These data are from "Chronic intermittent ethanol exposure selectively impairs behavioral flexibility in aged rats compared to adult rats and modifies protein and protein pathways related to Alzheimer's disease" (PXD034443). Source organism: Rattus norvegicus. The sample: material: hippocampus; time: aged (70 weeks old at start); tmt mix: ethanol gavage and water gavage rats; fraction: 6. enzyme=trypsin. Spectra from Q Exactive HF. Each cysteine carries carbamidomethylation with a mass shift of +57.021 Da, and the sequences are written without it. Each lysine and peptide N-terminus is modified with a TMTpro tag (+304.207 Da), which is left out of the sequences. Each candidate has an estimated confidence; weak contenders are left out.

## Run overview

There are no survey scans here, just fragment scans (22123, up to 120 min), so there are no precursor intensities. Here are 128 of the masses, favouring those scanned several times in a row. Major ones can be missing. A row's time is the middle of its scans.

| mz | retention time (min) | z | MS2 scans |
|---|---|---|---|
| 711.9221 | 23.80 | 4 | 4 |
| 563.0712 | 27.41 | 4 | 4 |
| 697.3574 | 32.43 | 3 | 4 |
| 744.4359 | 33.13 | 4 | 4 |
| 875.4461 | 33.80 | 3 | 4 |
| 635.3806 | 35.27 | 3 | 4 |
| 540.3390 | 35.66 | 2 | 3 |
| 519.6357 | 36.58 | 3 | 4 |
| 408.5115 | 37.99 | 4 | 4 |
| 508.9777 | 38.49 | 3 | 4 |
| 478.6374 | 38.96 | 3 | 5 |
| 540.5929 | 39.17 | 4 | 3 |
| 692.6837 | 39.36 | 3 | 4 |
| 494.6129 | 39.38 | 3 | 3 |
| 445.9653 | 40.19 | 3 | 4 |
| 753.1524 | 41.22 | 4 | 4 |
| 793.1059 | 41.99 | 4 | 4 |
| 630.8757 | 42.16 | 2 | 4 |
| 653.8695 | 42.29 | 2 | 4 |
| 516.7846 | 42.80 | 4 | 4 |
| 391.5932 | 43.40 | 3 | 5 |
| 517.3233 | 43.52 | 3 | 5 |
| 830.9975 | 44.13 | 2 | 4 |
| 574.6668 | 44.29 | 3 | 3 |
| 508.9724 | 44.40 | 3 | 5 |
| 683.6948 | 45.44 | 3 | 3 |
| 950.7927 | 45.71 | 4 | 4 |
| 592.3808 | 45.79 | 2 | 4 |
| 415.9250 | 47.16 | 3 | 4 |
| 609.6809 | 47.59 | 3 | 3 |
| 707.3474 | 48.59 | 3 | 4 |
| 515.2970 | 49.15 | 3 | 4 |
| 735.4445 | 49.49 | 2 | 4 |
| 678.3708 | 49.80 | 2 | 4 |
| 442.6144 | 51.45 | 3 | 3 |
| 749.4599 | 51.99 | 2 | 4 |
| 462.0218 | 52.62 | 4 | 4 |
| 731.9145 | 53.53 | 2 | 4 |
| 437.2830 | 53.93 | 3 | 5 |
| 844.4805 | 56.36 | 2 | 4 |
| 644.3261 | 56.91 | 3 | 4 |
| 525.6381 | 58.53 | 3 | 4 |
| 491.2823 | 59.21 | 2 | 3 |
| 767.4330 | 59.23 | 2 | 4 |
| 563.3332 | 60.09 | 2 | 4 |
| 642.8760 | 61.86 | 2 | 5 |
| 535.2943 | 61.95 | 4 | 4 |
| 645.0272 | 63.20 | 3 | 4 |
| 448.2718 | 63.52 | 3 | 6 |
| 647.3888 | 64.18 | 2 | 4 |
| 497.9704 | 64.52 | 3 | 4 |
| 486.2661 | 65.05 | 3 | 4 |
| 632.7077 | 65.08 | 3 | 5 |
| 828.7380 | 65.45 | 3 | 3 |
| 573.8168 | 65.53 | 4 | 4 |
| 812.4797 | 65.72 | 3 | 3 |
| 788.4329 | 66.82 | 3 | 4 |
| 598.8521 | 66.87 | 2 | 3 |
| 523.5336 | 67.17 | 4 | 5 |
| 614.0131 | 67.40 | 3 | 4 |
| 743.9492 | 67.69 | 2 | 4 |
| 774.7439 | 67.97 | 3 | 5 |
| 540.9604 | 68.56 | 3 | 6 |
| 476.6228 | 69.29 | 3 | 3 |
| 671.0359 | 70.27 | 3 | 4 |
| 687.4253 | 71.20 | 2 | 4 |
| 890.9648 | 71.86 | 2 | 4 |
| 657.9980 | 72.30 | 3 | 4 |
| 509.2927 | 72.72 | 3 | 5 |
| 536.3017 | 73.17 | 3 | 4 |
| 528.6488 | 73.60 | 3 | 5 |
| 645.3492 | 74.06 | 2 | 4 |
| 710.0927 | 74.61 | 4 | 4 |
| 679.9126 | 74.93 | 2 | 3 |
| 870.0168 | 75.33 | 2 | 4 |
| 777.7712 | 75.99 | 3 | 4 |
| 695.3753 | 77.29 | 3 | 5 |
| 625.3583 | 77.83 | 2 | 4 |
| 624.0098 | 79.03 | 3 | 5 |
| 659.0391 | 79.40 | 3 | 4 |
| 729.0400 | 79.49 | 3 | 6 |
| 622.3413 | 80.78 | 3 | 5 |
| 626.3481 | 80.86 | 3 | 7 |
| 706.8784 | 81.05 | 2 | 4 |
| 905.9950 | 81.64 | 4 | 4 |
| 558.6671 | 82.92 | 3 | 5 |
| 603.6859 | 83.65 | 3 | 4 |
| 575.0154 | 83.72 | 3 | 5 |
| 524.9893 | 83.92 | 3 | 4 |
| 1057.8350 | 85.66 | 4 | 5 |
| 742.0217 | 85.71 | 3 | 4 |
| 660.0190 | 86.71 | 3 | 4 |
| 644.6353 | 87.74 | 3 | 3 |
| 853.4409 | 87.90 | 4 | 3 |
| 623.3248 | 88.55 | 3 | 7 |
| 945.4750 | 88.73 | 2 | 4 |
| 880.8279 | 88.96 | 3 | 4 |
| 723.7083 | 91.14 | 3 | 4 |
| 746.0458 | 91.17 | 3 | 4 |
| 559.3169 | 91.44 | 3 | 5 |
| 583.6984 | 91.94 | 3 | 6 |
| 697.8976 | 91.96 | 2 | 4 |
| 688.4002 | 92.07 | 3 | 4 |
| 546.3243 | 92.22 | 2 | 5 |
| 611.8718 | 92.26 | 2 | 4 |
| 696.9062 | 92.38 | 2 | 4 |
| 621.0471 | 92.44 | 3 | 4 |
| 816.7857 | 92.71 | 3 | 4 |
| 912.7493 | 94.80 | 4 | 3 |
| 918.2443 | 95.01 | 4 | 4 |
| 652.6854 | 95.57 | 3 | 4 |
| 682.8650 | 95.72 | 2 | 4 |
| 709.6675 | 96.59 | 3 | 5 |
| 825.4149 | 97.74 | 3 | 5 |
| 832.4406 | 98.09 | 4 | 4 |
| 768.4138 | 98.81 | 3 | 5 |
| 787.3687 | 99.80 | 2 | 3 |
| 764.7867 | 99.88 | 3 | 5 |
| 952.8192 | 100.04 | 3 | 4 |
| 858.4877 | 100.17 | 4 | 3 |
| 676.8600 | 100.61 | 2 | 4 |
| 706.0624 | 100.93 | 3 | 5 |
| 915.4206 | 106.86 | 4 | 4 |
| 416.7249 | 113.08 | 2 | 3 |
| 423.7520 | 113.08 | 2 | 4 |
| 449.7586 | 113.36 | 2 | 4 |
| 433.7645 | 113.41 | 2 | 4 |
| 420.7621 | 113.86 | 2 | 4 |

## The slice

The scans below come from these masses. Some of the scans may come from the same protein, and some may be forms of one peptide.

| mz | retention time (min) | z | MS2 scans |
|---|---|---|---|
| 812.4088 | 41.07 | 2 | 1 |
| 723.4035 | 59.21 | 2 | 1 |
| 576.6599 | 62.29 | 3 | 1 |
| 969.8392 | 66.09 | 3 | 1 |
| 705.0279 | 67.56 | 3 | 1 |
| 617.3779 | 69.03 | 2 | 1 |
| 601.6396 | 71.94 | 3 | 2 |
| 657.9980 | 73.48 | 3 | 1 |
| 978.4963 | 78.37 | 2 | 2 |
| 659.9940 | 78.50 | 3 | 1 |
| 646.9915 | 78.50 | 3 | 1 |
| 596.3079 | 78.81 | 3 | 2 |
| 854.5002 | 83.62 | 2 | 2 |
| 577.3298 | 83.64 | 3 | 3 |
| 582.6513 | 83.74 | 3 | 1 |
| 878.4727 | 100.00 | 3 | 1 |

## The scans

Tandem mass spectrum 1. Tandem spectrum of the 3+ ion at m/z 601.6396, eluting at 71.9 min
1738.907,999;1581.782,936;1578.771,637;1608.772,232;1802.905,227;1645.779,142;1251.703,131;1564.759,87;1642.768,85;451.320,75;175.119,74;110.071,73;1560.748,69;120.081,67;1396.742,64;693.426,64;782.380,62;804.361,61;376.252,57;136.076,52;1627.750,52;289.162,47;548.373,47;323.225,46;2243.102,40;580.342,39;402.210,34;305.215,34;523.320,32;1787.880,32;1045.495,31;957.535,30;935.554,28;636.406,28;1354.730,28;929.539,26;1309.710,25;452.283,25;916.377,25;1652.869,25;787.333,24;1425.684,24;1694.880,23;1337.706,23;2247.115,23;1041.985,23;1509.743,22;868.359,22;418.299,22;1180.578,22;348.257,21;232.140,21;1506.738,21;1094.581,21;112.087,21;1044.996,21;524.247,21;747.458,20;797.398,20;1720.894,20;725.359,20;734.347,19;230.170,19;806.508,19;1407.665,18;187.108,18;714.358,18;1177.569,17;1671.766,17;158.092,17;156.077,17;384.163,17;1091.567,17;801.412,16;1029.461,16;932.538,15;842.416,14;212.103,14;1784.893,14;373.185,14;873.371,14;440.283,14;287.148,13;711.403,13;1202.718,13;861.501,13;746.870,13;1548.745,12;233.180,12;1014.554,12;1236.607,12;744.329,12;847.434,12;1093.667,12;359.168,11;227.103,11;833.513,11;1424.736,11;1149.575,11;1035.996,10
Fragment assignments: precursor 1802.905, y1 175.119, Imm-F 120.081, a10 1396.742, b3 693.426, y8-CH4SO 782.380, b2 580.342, y4-CH4SO 402.210, whole tag 305.215, b5 957.535, a5 929.539, a9 1309.710, b1 452.283, b9 1337.706, y2 232.140, b7-NH3 1094.581, Imm-R-NH3 112.087, y7-CH4SO 725.359, b4 806.508, y1-NH3 158.092, b6 1014.554, b10 1424.736
Suggested sequence: FQLLEGPPESM(ox)GR, carrying a sodium ion in place of a proton (+21.982 Da) at an undetermined site
Confidence in the match: tentative

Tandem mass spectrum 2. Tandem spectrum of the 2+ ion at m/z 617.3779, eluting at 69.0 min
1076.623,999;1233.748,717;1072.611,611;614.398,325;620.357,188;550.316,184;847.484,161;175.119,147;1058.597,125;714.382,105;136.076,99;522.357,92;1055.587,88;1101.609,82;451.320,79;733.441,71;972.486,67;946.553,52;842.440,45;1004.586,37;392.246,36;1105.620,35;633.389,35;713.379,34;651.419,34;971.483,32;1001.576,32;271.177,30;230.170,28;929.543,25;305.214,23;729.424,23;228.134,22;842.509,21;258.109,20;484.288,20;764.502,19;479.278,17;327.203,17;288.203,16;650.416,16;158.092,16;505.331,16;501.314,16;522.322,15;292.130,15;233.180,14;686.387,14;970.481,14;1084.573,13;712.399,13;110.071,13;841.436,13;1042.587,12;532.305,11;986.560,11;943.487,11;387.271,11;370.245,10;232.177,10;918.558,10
Fragment assignments: precursor 1233.748, y5 614.398, b3 620.357, b5 847.484, y1 175.119, b4 733.441, b6 946.553, b1 392.246, y2-NH3 271.177, whole tag 305.214, y6 729.424, y7 842.509, y4-NH3 484.288, internal-INV 327.203, y2 288.203, y1-NH3 158.092, b2 505.331, y4 501.314, y6-NH3 712.399, y3 387.271, y3-NH3 370.245, a6 918.558
Suggested sequence: SLDINVLR
Confidence in the match: confident
Likely co-fragmented peptide: SSAYQELLQAK, 3+, precursor 616.02. Ions: y1 451.320, b2 479.278, y2 522.357, b3 550.316, y3 650.416, b4 713.379, b5 841.436, b6 970.481

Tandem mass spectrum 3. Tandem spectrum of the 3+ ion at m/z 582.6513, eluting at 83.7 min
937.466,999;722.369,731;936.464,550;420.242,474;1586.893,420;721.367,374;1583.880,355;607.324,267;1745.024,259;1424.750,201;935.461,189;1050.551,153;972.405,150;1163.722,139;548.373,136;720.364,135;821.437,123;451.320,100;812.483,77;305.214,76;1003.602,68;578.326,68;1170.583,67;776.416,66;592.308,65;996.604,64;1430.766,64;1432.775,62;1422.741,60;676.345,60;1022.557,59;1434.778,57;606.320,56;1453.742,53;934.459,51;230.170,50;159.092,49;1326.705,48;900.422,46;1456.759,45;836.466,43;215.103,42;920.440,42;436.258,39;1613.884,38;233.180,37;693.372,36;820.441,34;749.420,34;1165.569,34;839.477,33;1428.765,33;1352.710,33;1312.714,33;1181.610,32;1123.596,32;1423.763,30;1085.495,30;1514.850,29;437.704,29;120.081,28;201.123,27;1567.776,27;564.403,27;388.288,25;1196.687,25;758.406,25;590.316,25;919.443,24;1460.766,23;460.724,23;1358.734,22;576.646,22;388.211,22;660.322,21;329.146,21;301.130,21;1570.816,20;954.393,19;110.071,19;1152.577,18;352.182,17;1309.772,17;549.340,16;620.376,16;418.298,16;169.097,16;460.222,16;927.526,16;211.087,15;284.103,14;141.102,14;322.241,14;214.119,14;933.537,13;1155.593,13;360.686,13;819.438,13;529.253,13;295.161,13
Fragment assignments: b1 420.242, b5 972.405, y2 548.373, b3 720.364, y1 451.320, whole tag 305.214, a2 578.326, b2 606.320, Imm-W 159.092, y8 1326.705, y7-NH3 1123.596, b6 1085.495, precursor-H2O+++ 576.646, b5-H2O 954.393, b4 819.438
Suggested sequence: DWNVDLIPK with a calcium ion in place of two protons (+37.947 Da) (unlocalised)
Confidence in the match: fairly confident

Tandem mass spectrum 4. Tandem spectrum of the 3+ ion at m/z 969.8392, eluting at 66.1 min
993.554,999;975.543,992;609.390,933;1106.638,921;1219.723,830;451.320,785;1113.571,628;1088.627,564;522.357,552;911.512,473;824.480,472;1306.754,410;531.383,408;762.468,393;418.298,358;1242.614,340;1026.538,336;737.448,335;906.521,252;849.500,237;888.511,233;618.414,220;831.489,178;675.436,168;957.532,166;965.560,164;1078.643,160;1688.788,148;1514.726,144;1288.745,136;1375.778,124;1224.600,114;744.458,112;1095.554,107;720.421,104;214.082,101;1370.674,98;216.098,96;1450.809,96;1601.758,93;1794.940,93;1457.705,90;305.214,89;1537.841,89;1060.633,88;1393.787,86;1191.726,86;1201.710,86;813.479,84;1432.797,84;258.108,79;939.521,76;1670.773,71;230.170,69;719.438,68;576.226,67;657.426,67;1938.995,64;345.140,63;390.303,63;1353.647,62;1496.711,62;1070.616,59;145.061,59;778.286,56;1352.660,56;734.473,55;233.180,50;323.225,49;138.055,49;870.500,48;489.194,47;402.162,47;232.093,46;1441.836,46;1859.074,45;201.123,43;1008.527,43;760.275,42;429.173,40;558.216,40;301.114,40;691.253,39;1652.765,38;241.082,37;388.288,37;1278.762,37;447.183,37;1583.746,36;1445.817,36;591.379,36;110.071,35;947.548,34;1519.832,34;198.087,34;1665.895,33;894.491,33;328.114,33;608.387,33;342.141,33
Fragment assignments: b8 993.554, b8-H2O 975.543, y3 609.390, b9 1106.638, b10 1219.723, y1 451.320, y8 1113.571, b9-H2O 1088.627, y2 522.357, y6 911.512, y5 824.480, b11 1306.754, b2 531.383, b5 762.468, b1 418.298, y9 1242.614, y7 1026.538, y4 737.448, b7 906.521, b6 849.500, b7-H2O 888.511, b3 618.414, b6-H2O 831.489, b4 675.436, a8 965.560, a9 1078.643, y14 1688.788, y12 1514.726, b11-H2O 1288.745, b12-H2O 1375.778, y9-H2O 1224.600, b5-H2O 744.458, y8-H2O 1095.554, y4-NH3 720.421, internal-SGS-H2O 214.082, y10 1370.674, internal-SQ 216.098, b13 1450.809, y13 1601.758, b16 1794.940, y11 1457.705, whole tag 305.214, b14 1537.841, b12 1393.787, a10 1191.726, b10-H2O 1201.710, b13-H2O 1432.797, internal-QE 258.108, y14-H2O 1670.773, y4-H2O 719.438, b4-H2O 657.426, internal-SQE 345.140, a1 390.303, y10-NH3 1353.647, y12-H2O 1496.711, internal-SG 145.061, y10-H2O 1352.660, a5 734.473, internal-GSQE 402.162, internal-SGS 232.093, internal-IS 201.123, y7-H2O 1008.527, a11 1278.762, y13-H2O 1583.746, y3-H2O 591.379, b14-H2O 1519.832, internal-SQ-H2O 198.087, b15 1665.895, y6-NH3 894.491
Suggested sequence: IISGSSGSLLSSGSQESDSSQSAK
Confidence in the match: confident

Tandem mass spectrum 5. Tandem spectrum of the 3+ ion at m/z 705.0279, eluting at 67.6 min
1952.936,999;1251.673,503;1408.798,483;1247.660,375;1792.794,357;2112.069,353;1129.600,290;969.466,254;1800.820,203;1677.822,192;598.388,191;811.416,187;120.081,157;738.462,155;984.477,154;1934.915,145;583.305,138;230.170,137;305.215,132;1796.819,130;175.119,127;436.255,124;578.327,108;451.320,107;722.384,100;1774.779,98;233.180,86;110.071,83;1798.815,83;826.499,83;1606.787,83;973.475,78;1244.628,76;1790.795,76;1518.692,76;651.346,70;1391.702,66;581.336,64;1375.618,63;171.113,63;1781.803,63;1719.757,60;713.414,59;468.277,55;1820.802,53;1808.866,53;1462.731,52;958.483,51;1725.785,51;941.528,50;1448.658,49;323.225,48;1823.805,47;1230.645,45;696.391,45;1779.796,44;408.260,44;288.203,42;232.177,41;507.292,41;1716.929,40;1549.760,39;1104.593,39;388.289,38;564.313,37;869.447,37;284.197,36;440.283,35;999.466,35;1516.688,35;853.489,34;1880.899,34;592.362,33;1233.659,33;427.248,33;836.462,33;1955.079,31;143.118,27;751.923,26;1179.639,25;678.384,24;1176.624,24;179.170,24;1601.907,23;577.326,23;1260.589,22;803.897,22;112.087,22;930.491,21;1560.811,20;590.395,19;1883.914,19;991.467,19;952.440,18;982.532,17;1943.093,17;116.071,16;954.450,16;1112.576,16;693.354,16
Fragment assignments: y6 1129.600, y12 1677.822, Imm-F 120.081, y3 738.462, b7 984.477, whole tag 305.215, y1 175.119, b1 436.255, b5 722.384, y11 1606.787, y7 1244.628, b4 651.346, y8 1391.702, b10 1375.618, y9 1462.731, a1 408.260, b2 507.292, y10 1549.760, b3 564.313, b6 869.447, y4 853.489, y4++ 427.248, y4-NH3 836.462, b9 1260.589, y11++ 803.897, Imm-R-NH3 112.087, y2-NH3 590.395, y5 982.532, y6-NH3 1112.576
Suggested sequence: MAGSAFDFEN(deam)MKR
Confidence in the match: confident

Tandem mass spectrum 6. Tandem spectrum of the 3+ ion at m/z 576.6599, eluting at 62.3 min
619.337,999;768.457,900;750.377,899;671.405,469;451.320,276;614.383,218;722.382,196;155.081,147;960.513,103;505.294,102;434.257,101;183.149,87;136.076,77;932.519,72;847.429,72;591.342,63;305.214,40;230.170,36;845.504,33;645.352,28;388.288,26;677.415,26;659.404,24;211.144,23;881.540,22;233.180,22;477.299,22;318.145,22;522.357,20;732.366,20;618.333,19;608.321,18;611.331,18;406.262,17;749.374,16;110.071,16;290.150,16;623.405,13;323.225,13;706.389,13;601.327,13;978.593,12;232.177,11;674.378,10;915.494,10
Fragment assignments: b3 619.337, y4 768.457, b4 750.377, y3 671.405, y1 451.320, y2 614.383, a4 722.382, internal-PG 155.081, b6 960.513, b2 505.294, b1 434.257, internal-PL-CO 183.149, Imm-Y 136.076, a6 932.519, b5 847.429, a3 591.342, whole tag 305.214, internal-PL 211.144, y5 881.540, a2 477.299, internal-PGY 318.145, b4-H2O 732.366, a1 406.262, b3-H2O 601.327, y6 978.593
Suggested sequence: EANMPLPGYK
Confidence in the match: confident

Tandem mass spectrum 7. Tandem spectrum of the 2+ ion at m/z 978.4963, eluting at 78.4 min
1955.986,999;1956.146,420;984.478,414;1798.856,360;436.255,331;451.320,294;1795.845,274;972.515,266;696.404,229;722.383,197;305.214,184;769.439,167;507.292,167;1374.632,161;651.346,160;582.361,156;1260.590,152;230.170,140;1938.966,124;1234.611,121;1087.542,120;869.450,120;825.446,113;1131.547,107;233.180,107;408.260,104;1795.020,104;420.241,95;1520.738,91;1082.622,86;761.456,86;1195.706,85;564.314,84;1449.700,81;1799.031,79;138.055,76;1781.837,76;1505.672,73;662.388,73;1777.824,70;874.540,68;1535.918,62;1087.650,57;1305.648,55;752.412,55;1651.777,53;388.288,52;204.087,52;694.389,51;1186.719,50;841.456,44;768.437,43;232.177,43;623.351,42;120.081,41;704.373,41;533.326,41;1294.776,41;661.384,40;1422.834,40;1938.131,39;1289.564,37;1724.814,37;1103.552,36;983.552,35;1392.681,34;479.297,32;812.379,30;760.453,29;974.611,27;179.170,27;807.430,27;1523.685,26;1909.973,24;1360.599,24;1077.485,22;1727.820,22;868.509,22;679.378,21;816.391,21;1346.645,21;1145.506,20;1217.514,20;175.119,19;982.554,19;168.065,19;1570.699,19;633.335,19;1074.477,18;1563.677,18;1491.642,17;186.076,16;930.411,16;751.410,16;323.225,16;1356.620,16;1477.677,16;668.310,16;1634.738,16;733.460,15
Compared with scan 5, this peptide measures about 157.08 Da lighter. Shared peaks include scan 5's b1, b2, b3, b4, b5, b6, b7 and b9. Shifted by that mass: that scan's y4 to 696.404 (y3 here), y5 to 825.446 (y4 here), y6 to 972.515 (y5 here), y7 to 1087.542 (y6 here), y8 to 1234.611 (y7 here).
Fragment assignments: precursor 1955.986, b7 984.478, b1 436.255, y1 451.320, y5 972.515, y3 696.404, b5 722.383, whole tag 305.214, b2 507.292, b10 1374.632, b4 651.346, y2 582.361, b9 1260.590, y7 1234.611, y6 1087.542, b6 869.450, y4 825.446, b8 1131.547, a1 408.260, y11 1520.738, b3 564.314, y10 1449.700, b11 1505.672, y8 1305.648, a5 694.389, a6 841.456, a4 623.351, Imm-F 120.081, b5-H2O 704.373, a8 1103.552, y9 1392.681, a2 479.297, y4-H2O 807.430, y3-NH3 679.378, a10 1346.645, b4-H2O 633.335, b10-H2O 1356.620, a11 1477.677
Suggested sequence: MAGSAFDFENMK
Confidence in the match: confident

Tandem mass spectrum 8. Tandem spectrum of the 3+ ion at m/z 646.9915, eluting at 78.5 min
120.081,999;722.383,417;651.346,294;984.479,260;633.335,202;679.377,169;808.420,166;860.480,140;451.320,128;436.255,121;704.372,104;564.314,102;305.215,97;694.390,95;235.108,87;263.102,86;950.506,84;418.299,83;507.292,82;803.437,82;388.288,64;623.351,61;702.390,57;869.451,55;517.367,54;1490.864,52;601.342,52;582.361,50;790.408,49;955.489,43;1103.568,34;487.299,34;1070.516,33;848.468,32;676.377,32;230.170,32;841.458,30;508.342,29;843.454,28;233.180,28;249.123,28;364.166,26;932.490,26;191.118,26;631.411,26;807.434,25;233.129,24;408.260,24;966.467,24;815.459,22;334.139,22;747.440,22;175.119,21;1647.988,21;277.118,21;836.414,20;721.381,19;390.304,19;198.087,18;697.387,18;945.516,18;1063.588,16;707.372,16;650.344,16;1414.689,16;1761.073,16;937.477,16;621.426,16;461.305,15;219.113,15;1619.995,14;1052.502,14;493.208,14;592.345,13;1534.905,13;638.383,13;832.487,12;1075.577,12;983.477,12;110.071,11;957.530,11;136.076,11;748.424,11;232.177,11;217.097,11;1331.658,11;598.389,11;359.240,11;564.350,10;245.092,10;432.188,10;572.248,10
Relative to scan 7, this peptide measures about 17.03 Da lighter. The peaks in common include that scan's b2, b3, b4, b5, b6, b7, y1 and y2. Moved by the same mass: scan 7's y3 to 679.377, y4 to 808.420, y5 to 955.489, y6 to 1070.516.
Fragment assignments: Imm-F 120.081, b5 722.383, b4 651.346, b7 984.479, b4-H2O 633.335, y3 679.377, y4 808.420, y1 451.320, b1 436.255, b5-H2O 704.372, b3 564.314, whole tag 305.215, a5 694.390, internal-FD-CO 235.108, internal-FD 263.102, b2 507.292, a4 623.351, b6 869.451, y2 582.361, y4-H2O 790.408, y5 955.489, y6 1070.516, a6 841.458, internal-FE-CO 249.123, internal-AF-CO 191.118, a1 408.260, b7-H2O 966.467, internal-AFD 334.139, internal-FE 277.118, y5-H2O 937.477, internal-AF 219.113, y6-H2O 1052.502, y2-H2O 564.350
Suggested sequence: MAGSAFDFEN(-nh3)MK
Confidence in the match: leaning

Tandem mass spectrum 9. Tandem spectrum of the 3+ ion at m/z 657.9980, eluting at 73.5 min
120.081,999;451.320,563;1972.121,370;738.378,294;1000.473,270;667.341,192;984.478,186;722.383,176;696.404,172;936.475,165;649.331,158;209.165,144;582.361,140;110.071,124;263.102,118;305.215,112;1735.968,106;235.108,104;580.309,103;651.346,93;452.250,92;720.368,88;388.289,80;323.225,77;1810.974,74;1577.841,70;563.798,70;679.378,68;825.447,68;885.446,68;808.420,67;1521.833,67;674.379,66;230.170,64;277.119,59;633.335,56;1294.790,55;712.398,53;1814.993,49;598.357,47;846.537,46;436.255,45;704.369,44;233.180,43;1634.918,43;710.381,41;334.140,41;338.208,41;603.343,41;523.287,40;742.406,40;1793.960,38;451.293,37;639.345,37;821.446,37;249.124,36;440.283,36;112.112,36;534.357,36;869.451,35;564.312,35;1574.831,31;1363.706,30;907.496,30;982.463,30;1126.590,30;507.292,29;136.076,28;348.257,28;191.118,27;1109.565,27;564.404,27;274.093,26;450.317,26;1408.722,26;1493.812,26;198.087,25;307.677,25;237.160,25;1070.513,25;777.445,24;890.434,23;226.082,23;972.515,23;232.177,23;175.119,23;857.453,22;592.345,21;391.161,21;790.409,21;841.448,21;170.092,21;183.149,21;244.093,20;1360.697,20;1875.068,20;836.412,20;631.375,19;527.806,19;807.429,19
Relative to scan 7, the neutral mass is about 15.99 Da heavier. Shared peaks include scan 7's y1, y2, y3, y4 and y5. Moved by the same mass: that scan's b1 to 452.250, b2 to 523.287, b3 to 580.309, b4 to 667.341, b5 to 738.378.
Fragment assignments: Imm-F 120.081, y1 451.320, b5 738.378, b7 1000.473, b4 667.341, y3 696.404, b7-CH4SO 936.475, b4-H2O 649.331, y2 582.361, internal-FD 263.102, whole tag 305.215, internal-FD-CO 235.108, b3 580.309, b1 452.250, b5-H2O 720.368, y3-NH3 679.378, y4 825.447, b6 885.446, y4-NH3 808.420, b5-CH4SO 674.379, internal-FE 277.119, a5 710.381, internal-AFD 334.140, b4-CH4SO 603.343, b2 523.287, a4 639.345, b6-CH4SO 821.446, internal-FE-CO 249.124, b7-H2O 982.463, y6-NH3 1070.513, internal-EN-H2O 226.082, y5 972.515, a6 857.453, internal-FEN 391.161, internal-EN 244.093, y4-H2O 807.429
Suggested sequence: M(ox)AGSAFDFENMK
Confidence in the match: confident

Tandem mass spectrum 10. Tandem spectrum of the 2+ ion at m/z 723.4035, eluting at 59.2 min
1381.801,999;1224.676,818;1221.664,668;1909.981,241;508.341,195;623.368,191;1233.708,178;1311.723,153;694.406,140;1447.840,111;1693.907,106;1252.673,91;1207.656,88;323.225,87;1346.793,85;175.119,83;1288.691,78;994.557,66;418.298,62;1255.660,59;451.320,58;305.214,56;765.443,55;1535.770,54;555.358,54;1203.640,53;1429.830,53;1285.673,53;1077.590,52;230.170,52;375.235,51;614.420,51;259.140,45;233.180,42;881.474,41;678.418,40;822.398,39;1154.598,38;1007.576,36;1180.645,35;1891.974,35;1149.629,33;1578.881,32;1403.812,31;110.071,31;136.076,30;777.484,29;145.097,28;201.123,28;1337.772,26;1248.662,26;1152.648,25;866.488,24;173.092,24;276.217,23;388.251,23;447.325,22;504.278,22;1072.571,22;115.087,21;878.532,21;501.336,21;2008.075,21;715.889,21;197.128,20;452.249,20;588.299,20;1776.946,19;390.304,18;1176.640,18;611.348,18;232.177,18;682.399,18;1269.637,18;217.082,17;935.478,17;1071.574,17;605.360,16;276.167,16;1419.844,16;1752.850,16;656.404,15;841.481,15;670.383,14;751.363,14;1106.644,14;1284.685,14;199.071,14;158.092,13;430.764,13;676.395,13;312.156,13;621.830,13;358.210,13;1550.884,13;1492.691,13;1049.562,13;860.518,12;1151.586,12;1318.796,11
Fragment assignments: y1 175.119, y8 994.557, whole tag 305.214, y3 375.235, b3-CH4SO 614.420, y2-NH3 259.140, y7 881.474, b3 678.418, b6-CH4SO 1007.576, Imm-Y 136.076, b4-CH4SO 777.484, y4 504.278, b6 M+1 1072.571, b5-CH4SO 878.532, b2-CH4SO 501.336, b1 452.249, y5-NH3 588.299, b6 1071.574, y2 276.167, b4 841.481, y6-NH3 751.363, b7-CH4SO 1106.644, y1-NH3 158.092, y3-NH3 358.210
Suggested sequence: M(ox)LLYTEVTR
Confidence in the match: fairly confident

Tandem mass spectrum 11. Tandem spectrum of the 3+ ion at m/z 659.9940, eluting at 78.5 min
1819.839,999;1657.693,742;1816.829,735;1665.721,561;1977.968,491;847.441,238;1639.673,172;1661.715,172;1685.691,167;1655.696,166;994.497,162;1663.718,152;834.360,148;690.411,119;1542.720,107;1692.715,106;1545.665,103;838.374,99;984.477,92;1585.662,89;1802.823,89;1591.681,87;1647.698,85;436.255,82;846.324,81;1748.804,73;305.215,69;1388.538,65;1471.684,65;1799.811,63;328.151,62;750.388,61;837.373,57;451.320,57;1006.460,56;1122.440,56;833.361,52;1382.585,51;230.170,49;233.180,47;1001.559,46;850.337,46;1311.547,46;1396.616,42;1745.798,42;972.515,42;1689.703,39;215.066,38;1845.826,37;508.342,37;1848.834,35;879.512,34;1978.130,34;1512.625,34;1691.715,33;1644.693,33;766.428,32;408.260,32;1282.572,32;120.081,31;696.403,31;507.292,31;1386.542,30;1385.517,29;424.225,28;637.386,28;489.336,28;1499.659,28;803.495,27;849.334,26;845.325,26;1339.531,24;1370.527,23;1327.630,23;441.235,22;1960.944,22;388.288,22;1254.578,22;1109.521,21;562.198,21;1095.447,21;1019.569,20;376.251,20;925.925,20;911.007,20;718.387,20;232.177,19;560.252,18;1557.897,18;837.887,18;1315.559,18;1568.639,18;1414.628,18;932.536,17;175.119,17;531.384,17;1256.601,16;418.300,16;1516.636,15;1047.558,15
Fragment assignments: precursor 1977.968, y5 994.497, y11 1542.720, b7 984.477, b1 436.255, whole tag 305.215, y10 1471.684, y1 451.320, b10 1396.616, a1 408.260, b9 1282.572, Imm-F 120.081, y3 696.403, b2 507.292, y8 1327.630, a9 1254.578, y6 1109.521, y7 1256.601
Suggested sequence: MAGSAFDFENMK with a sodium ion in place of a proton (+21.982 Da); the site is not settled
Confidence in the match: tentative

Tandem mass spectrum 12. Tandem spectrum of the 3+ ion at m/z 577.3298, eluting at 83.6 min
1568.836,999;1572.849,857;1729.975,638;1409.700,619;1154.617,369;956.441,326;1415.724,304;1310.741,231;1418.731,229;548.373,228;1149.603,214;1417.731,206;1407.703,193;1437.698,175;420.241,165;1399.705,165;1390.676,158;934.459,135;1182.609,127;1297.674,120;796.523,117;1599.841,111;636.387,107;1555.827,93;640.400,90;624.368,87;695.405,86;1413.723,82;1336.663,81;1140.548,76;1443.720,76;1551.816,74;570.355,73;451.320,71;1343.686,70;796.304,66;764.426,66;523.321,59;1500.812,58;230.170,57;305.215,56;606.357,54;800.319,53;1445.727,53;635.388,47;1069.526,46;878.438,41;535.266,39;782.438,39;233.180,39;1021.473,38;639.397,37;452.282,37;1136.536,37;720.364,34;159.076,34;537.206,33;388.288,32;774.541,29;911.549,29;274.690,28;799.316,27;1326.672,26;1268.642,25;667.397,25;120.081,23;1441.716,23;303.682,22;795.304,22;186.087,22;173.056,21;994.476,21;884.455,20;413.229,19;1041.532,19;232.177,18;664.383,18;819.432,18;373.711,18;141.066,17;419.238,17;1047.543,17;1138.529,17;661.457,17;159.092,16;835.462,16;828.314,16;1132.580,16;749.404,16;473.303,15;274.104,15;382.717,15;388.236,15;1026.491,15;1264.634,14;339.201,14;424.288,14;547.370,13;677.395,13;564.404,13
Fragment assignments: precursor 1729.975, a7 1154.617, b5 956.441, y8 1310.741, y2 548.373, b1 420.241, b7 1182.609, y1 451.320, whole tag 305.215, b6 1069.526, b3 720.364, y4 774.541, y5 911.549, y2++ 274.690, a6 1041.532, b4 819.432, y3 661.457, Imm-W 159.092
Suggested sequence: DWNVDLIPK plus a sodium ion in place of a proton (+21.982 Da), site not determined
Confidence in the match: tentative

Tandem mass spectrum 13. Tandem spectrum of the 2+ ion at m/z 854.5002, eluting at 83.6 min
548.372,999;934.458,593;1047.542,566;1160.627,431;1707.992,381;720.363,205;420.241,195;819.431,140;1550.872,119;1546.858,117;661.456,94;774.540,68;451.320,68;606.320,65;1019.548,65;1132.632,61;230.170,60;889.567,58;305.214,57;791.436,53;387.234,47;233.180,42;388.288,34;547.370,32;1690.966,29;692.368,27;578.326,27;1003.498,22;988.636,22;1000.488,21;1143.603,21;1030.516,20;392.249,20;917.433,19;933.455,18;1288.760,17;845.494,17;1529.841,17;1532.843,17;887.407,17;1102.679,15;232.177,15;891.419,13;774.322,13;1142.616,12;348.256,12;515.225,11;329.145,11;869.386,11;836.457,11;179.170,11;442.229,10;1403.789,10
Compared with scan 3, this peptide measures about 37.95 Da lighter. Shared peaks include scan 3's b1, b2, b3, b4, y1 and y2. Moved by the same mass: that scan's b5 to 934.458, b6 to 1047.542, y8 to 1288.760.
Fragment assignments: y2 548.372, b5 934.458, b6 1047.542, b7 1160.627, precursor 1707.992, b3 720.363, b1 420.241, b4 819.431, y3 661.456, y4 774.540, y1 451.320, b2 606.320, a6 1019.548, a7 1132.632, y5 889.567, whole tag 305.214, a4 791.436, a3 692.368, a2 578.326, y6 988.636, b7-NH3 1143.603, b6-NH3 1030.516, a1 392.249, b5-NH3 917.433, y8 1288.760, precursor-H2O++ 845.494, y7 1102.679, b7-H2O 1142.616, internal-WNVD 515.225, internal-NVD 329.145, internal-NVDL 442.229
Suggested sequence: DWNVDLIPK
Confidence in the match: confident

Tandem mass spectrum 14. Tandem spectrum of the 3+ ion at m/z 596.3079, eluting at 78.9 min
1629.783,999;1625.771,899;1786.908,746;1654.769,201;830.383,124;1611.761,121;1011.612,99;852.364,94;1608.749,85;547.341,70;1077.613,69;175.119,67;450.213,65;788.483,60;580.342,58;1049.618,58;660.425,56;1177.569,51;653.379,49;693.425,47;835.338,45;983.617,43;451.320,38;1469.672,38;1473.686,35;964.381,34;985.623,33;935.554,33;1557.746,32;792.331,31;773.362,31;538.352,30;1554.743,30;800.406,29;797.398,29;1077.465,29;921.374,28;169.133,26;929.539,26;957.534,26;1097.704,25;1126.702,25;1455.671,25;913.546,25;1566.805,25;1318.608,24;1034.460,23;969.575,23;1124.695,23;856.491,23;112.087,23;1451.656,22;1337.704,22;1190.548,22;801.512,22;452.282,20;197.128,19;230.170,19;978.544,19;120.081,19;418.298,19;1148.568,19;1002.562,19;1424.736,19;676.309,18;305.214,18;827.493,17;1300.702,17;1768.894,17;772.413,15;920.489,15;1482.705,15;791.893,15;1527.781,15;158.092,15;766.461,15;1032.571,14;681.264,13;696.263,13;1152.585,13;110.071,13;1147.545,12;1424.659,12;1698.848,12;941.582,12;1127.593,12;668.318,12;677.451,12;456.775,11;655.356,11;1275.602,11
Fragment assignments: precursor 1786.908, y8 830.383, y1 175.119, y4 450.213, b2 580.342, b3 693.425, y9-NH3 964.381, y7 773.362, y10-NH3 1077.465, a5 929.539, b5 957.534, y12-NH3 1318.608, Imm-R-NH3 112.087, b9 1337.704, y11-NH3 1190.548, b1 452.282, Imm-F 120.081, b10 1424.736, y6 676.309, whole tag 305.214, y1-NH3 158.092, y12++ 668.318
Suggested sequence: FQLLEGPPESMGR with a sodium ion in place of a proton (+21.982 Da) (unlocalised)
Confidence in the match: tentative

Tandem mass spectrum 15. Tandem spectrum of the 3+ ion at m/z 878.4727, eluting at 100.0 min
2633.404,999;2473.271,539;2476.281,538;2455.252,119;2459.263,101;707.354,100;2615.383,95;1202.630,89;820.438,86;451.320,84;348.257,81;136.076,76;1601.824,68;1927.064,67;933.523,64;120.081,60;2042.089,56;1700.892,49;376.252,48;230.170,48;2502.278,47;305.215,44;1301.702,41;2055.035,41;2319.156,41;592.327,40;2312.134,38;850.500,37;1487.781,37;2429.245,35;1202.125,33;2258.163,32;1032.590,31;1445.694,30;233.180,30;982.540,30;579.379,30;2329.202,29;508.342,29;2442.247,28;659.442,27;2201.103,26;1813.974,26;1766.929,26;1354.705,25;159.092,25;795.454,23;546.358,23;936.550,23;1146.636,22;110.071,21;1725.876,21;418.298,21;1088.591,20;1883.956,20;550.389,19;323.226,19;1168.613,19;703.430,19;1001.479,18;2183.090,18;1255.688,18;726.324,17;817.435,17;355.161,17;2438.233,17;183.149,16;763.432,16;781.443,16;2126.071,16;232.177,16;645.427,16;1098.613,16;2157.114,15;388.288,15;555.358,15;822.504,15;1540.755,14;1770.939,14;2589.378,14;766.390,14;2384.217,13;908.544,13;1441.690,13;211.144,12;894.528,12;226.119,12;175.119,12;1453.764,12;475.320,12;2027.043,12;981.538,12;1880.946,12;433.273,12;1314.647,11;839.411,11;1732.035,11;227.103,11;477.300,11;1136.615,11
Fragment assignments: no ion series assigned
Suggested sequence: no reliable match

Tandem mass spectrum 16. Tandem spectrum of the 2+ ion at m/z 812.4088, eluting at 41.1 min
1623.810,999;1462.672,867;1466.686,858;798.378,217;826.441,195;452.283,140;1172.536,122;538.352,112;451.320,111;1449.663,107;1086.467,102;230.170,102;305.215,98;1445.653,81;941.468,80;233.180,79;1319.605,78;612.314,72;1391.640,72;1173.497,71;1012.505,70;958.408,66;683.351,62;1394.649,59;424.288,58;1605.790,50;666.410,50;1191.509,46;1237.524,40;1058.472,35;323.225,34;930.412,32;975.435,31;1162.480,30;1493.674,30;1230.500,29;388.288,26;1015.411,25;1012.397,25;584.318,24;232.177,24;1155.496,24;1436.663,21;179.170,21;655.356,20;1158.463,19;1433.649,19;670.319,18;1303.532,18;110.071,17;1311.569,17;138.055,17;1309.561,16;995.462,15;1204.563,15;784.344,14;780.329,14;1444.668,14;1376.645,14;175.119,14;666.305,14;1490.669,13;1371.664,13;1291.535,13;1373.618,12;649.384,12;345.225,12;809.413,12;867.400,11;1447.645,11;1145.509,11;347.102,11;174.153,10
Fragment assignments: precursor 1623.810, b4 798.378, y4 826.441, b1 452.283, y7 1172.536, y2 538.352, y1 451.320, b6 1086.467, whole tag 305.215, y5 941.468, b2 612.314, b7 1173.497, y6 1012.505, b5 958.408, b3 683.351, a1 424.288, y3 666.410, a6 1058.472, a5 930.412, a2 584.318, b7-H2O 1155.496, a3 655.356, y3-NH3 649.384, y4-NH3 809.413, a7 1145.509, internal-CAD 347.102
Suggested sequence: FCADCQSK
Confidence in the match: confident

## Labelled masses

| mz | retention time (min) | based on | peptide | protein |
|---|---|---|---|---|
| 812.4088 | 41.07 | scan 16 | FCADCQSK | Smap2 |
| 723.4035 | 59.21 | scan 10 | M(ox)LLYTEVTR | Gdi1 |
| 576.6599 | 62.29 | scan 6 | EANMPLPGYK | Pls3 |
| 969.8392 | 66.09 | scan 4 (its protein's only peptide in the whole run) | IISGSSGSLLSSGSQESDSSQSAK | Frmd4a (rests on one peptide) |
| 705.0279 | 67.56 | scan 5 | MAGSAFDFEN(deam)MKR | Gdi1 |
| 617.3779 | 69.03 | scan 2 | SLDINVLR | Smap2 |
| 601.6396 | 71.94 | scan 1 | FQLLEGPPESM(ox)GR with a sodium ion in place of a proton (+21.982 Da); the site is not settled (only a guess) | Gdi1, if the peptide is right |
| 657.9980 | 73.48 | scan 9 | M(ox)AGSAFDFENMK | Gdi1 |
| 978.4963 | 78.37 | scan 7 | MAGSAFDFENMK | Gdi1 |
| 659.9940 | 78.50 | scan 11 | MAGSAFDFENMK, carrying a sodium ion in place of a proton (+21.982 Da) at an undetermined site (only a guess) | Gdi1, if the peptide is right |
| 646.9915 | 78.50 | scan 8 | MAGSAFDFEN(-nh3)MK (uncertain) | Gdi1, if the peptide is right |
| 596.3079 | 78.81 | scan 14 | FQLLEGPPESMGR + a sodium ion in place of a proton (+21.982 Da) (site open) (only a guess) | Gdi1, if the peptide is right |
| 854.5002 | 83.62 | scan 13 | DWNVDLIPK | Gdi1 (or a close relative) |
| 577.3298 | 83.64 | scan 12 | DWNVDLIPK + a sodium ion in place of a proton (+21.982 Da) (site open) (only a guess) | Gdi1 (or a close relative), if the peptide is right |
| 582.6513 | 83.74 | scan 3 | DWNVDLIPK + a calcium ion in place of two protons (+37.947 Da) (site open) | Gdi1 (or a close relative) |
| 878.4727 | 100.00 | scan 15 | unknown | - |

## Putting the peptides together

- Scans 2 and 16: 2 peptides of Small ArfGAP2 (Smap2, A0A8J8XM71). These scans cover residues 27-34 and 138-145 of its 439 residues.
- Scans 3, 5, 7, 9, 10 and 13: 4 peptides of Rab GDP dissociation inhibitor alpha (Gdi1, P50398). These scans cover residues 71-79, 90-98 and 424-436 of its 447 residues. 1 of the peptides could also come from a close relative. Scans 1, 8, 11, 12 and 14 may belong here too.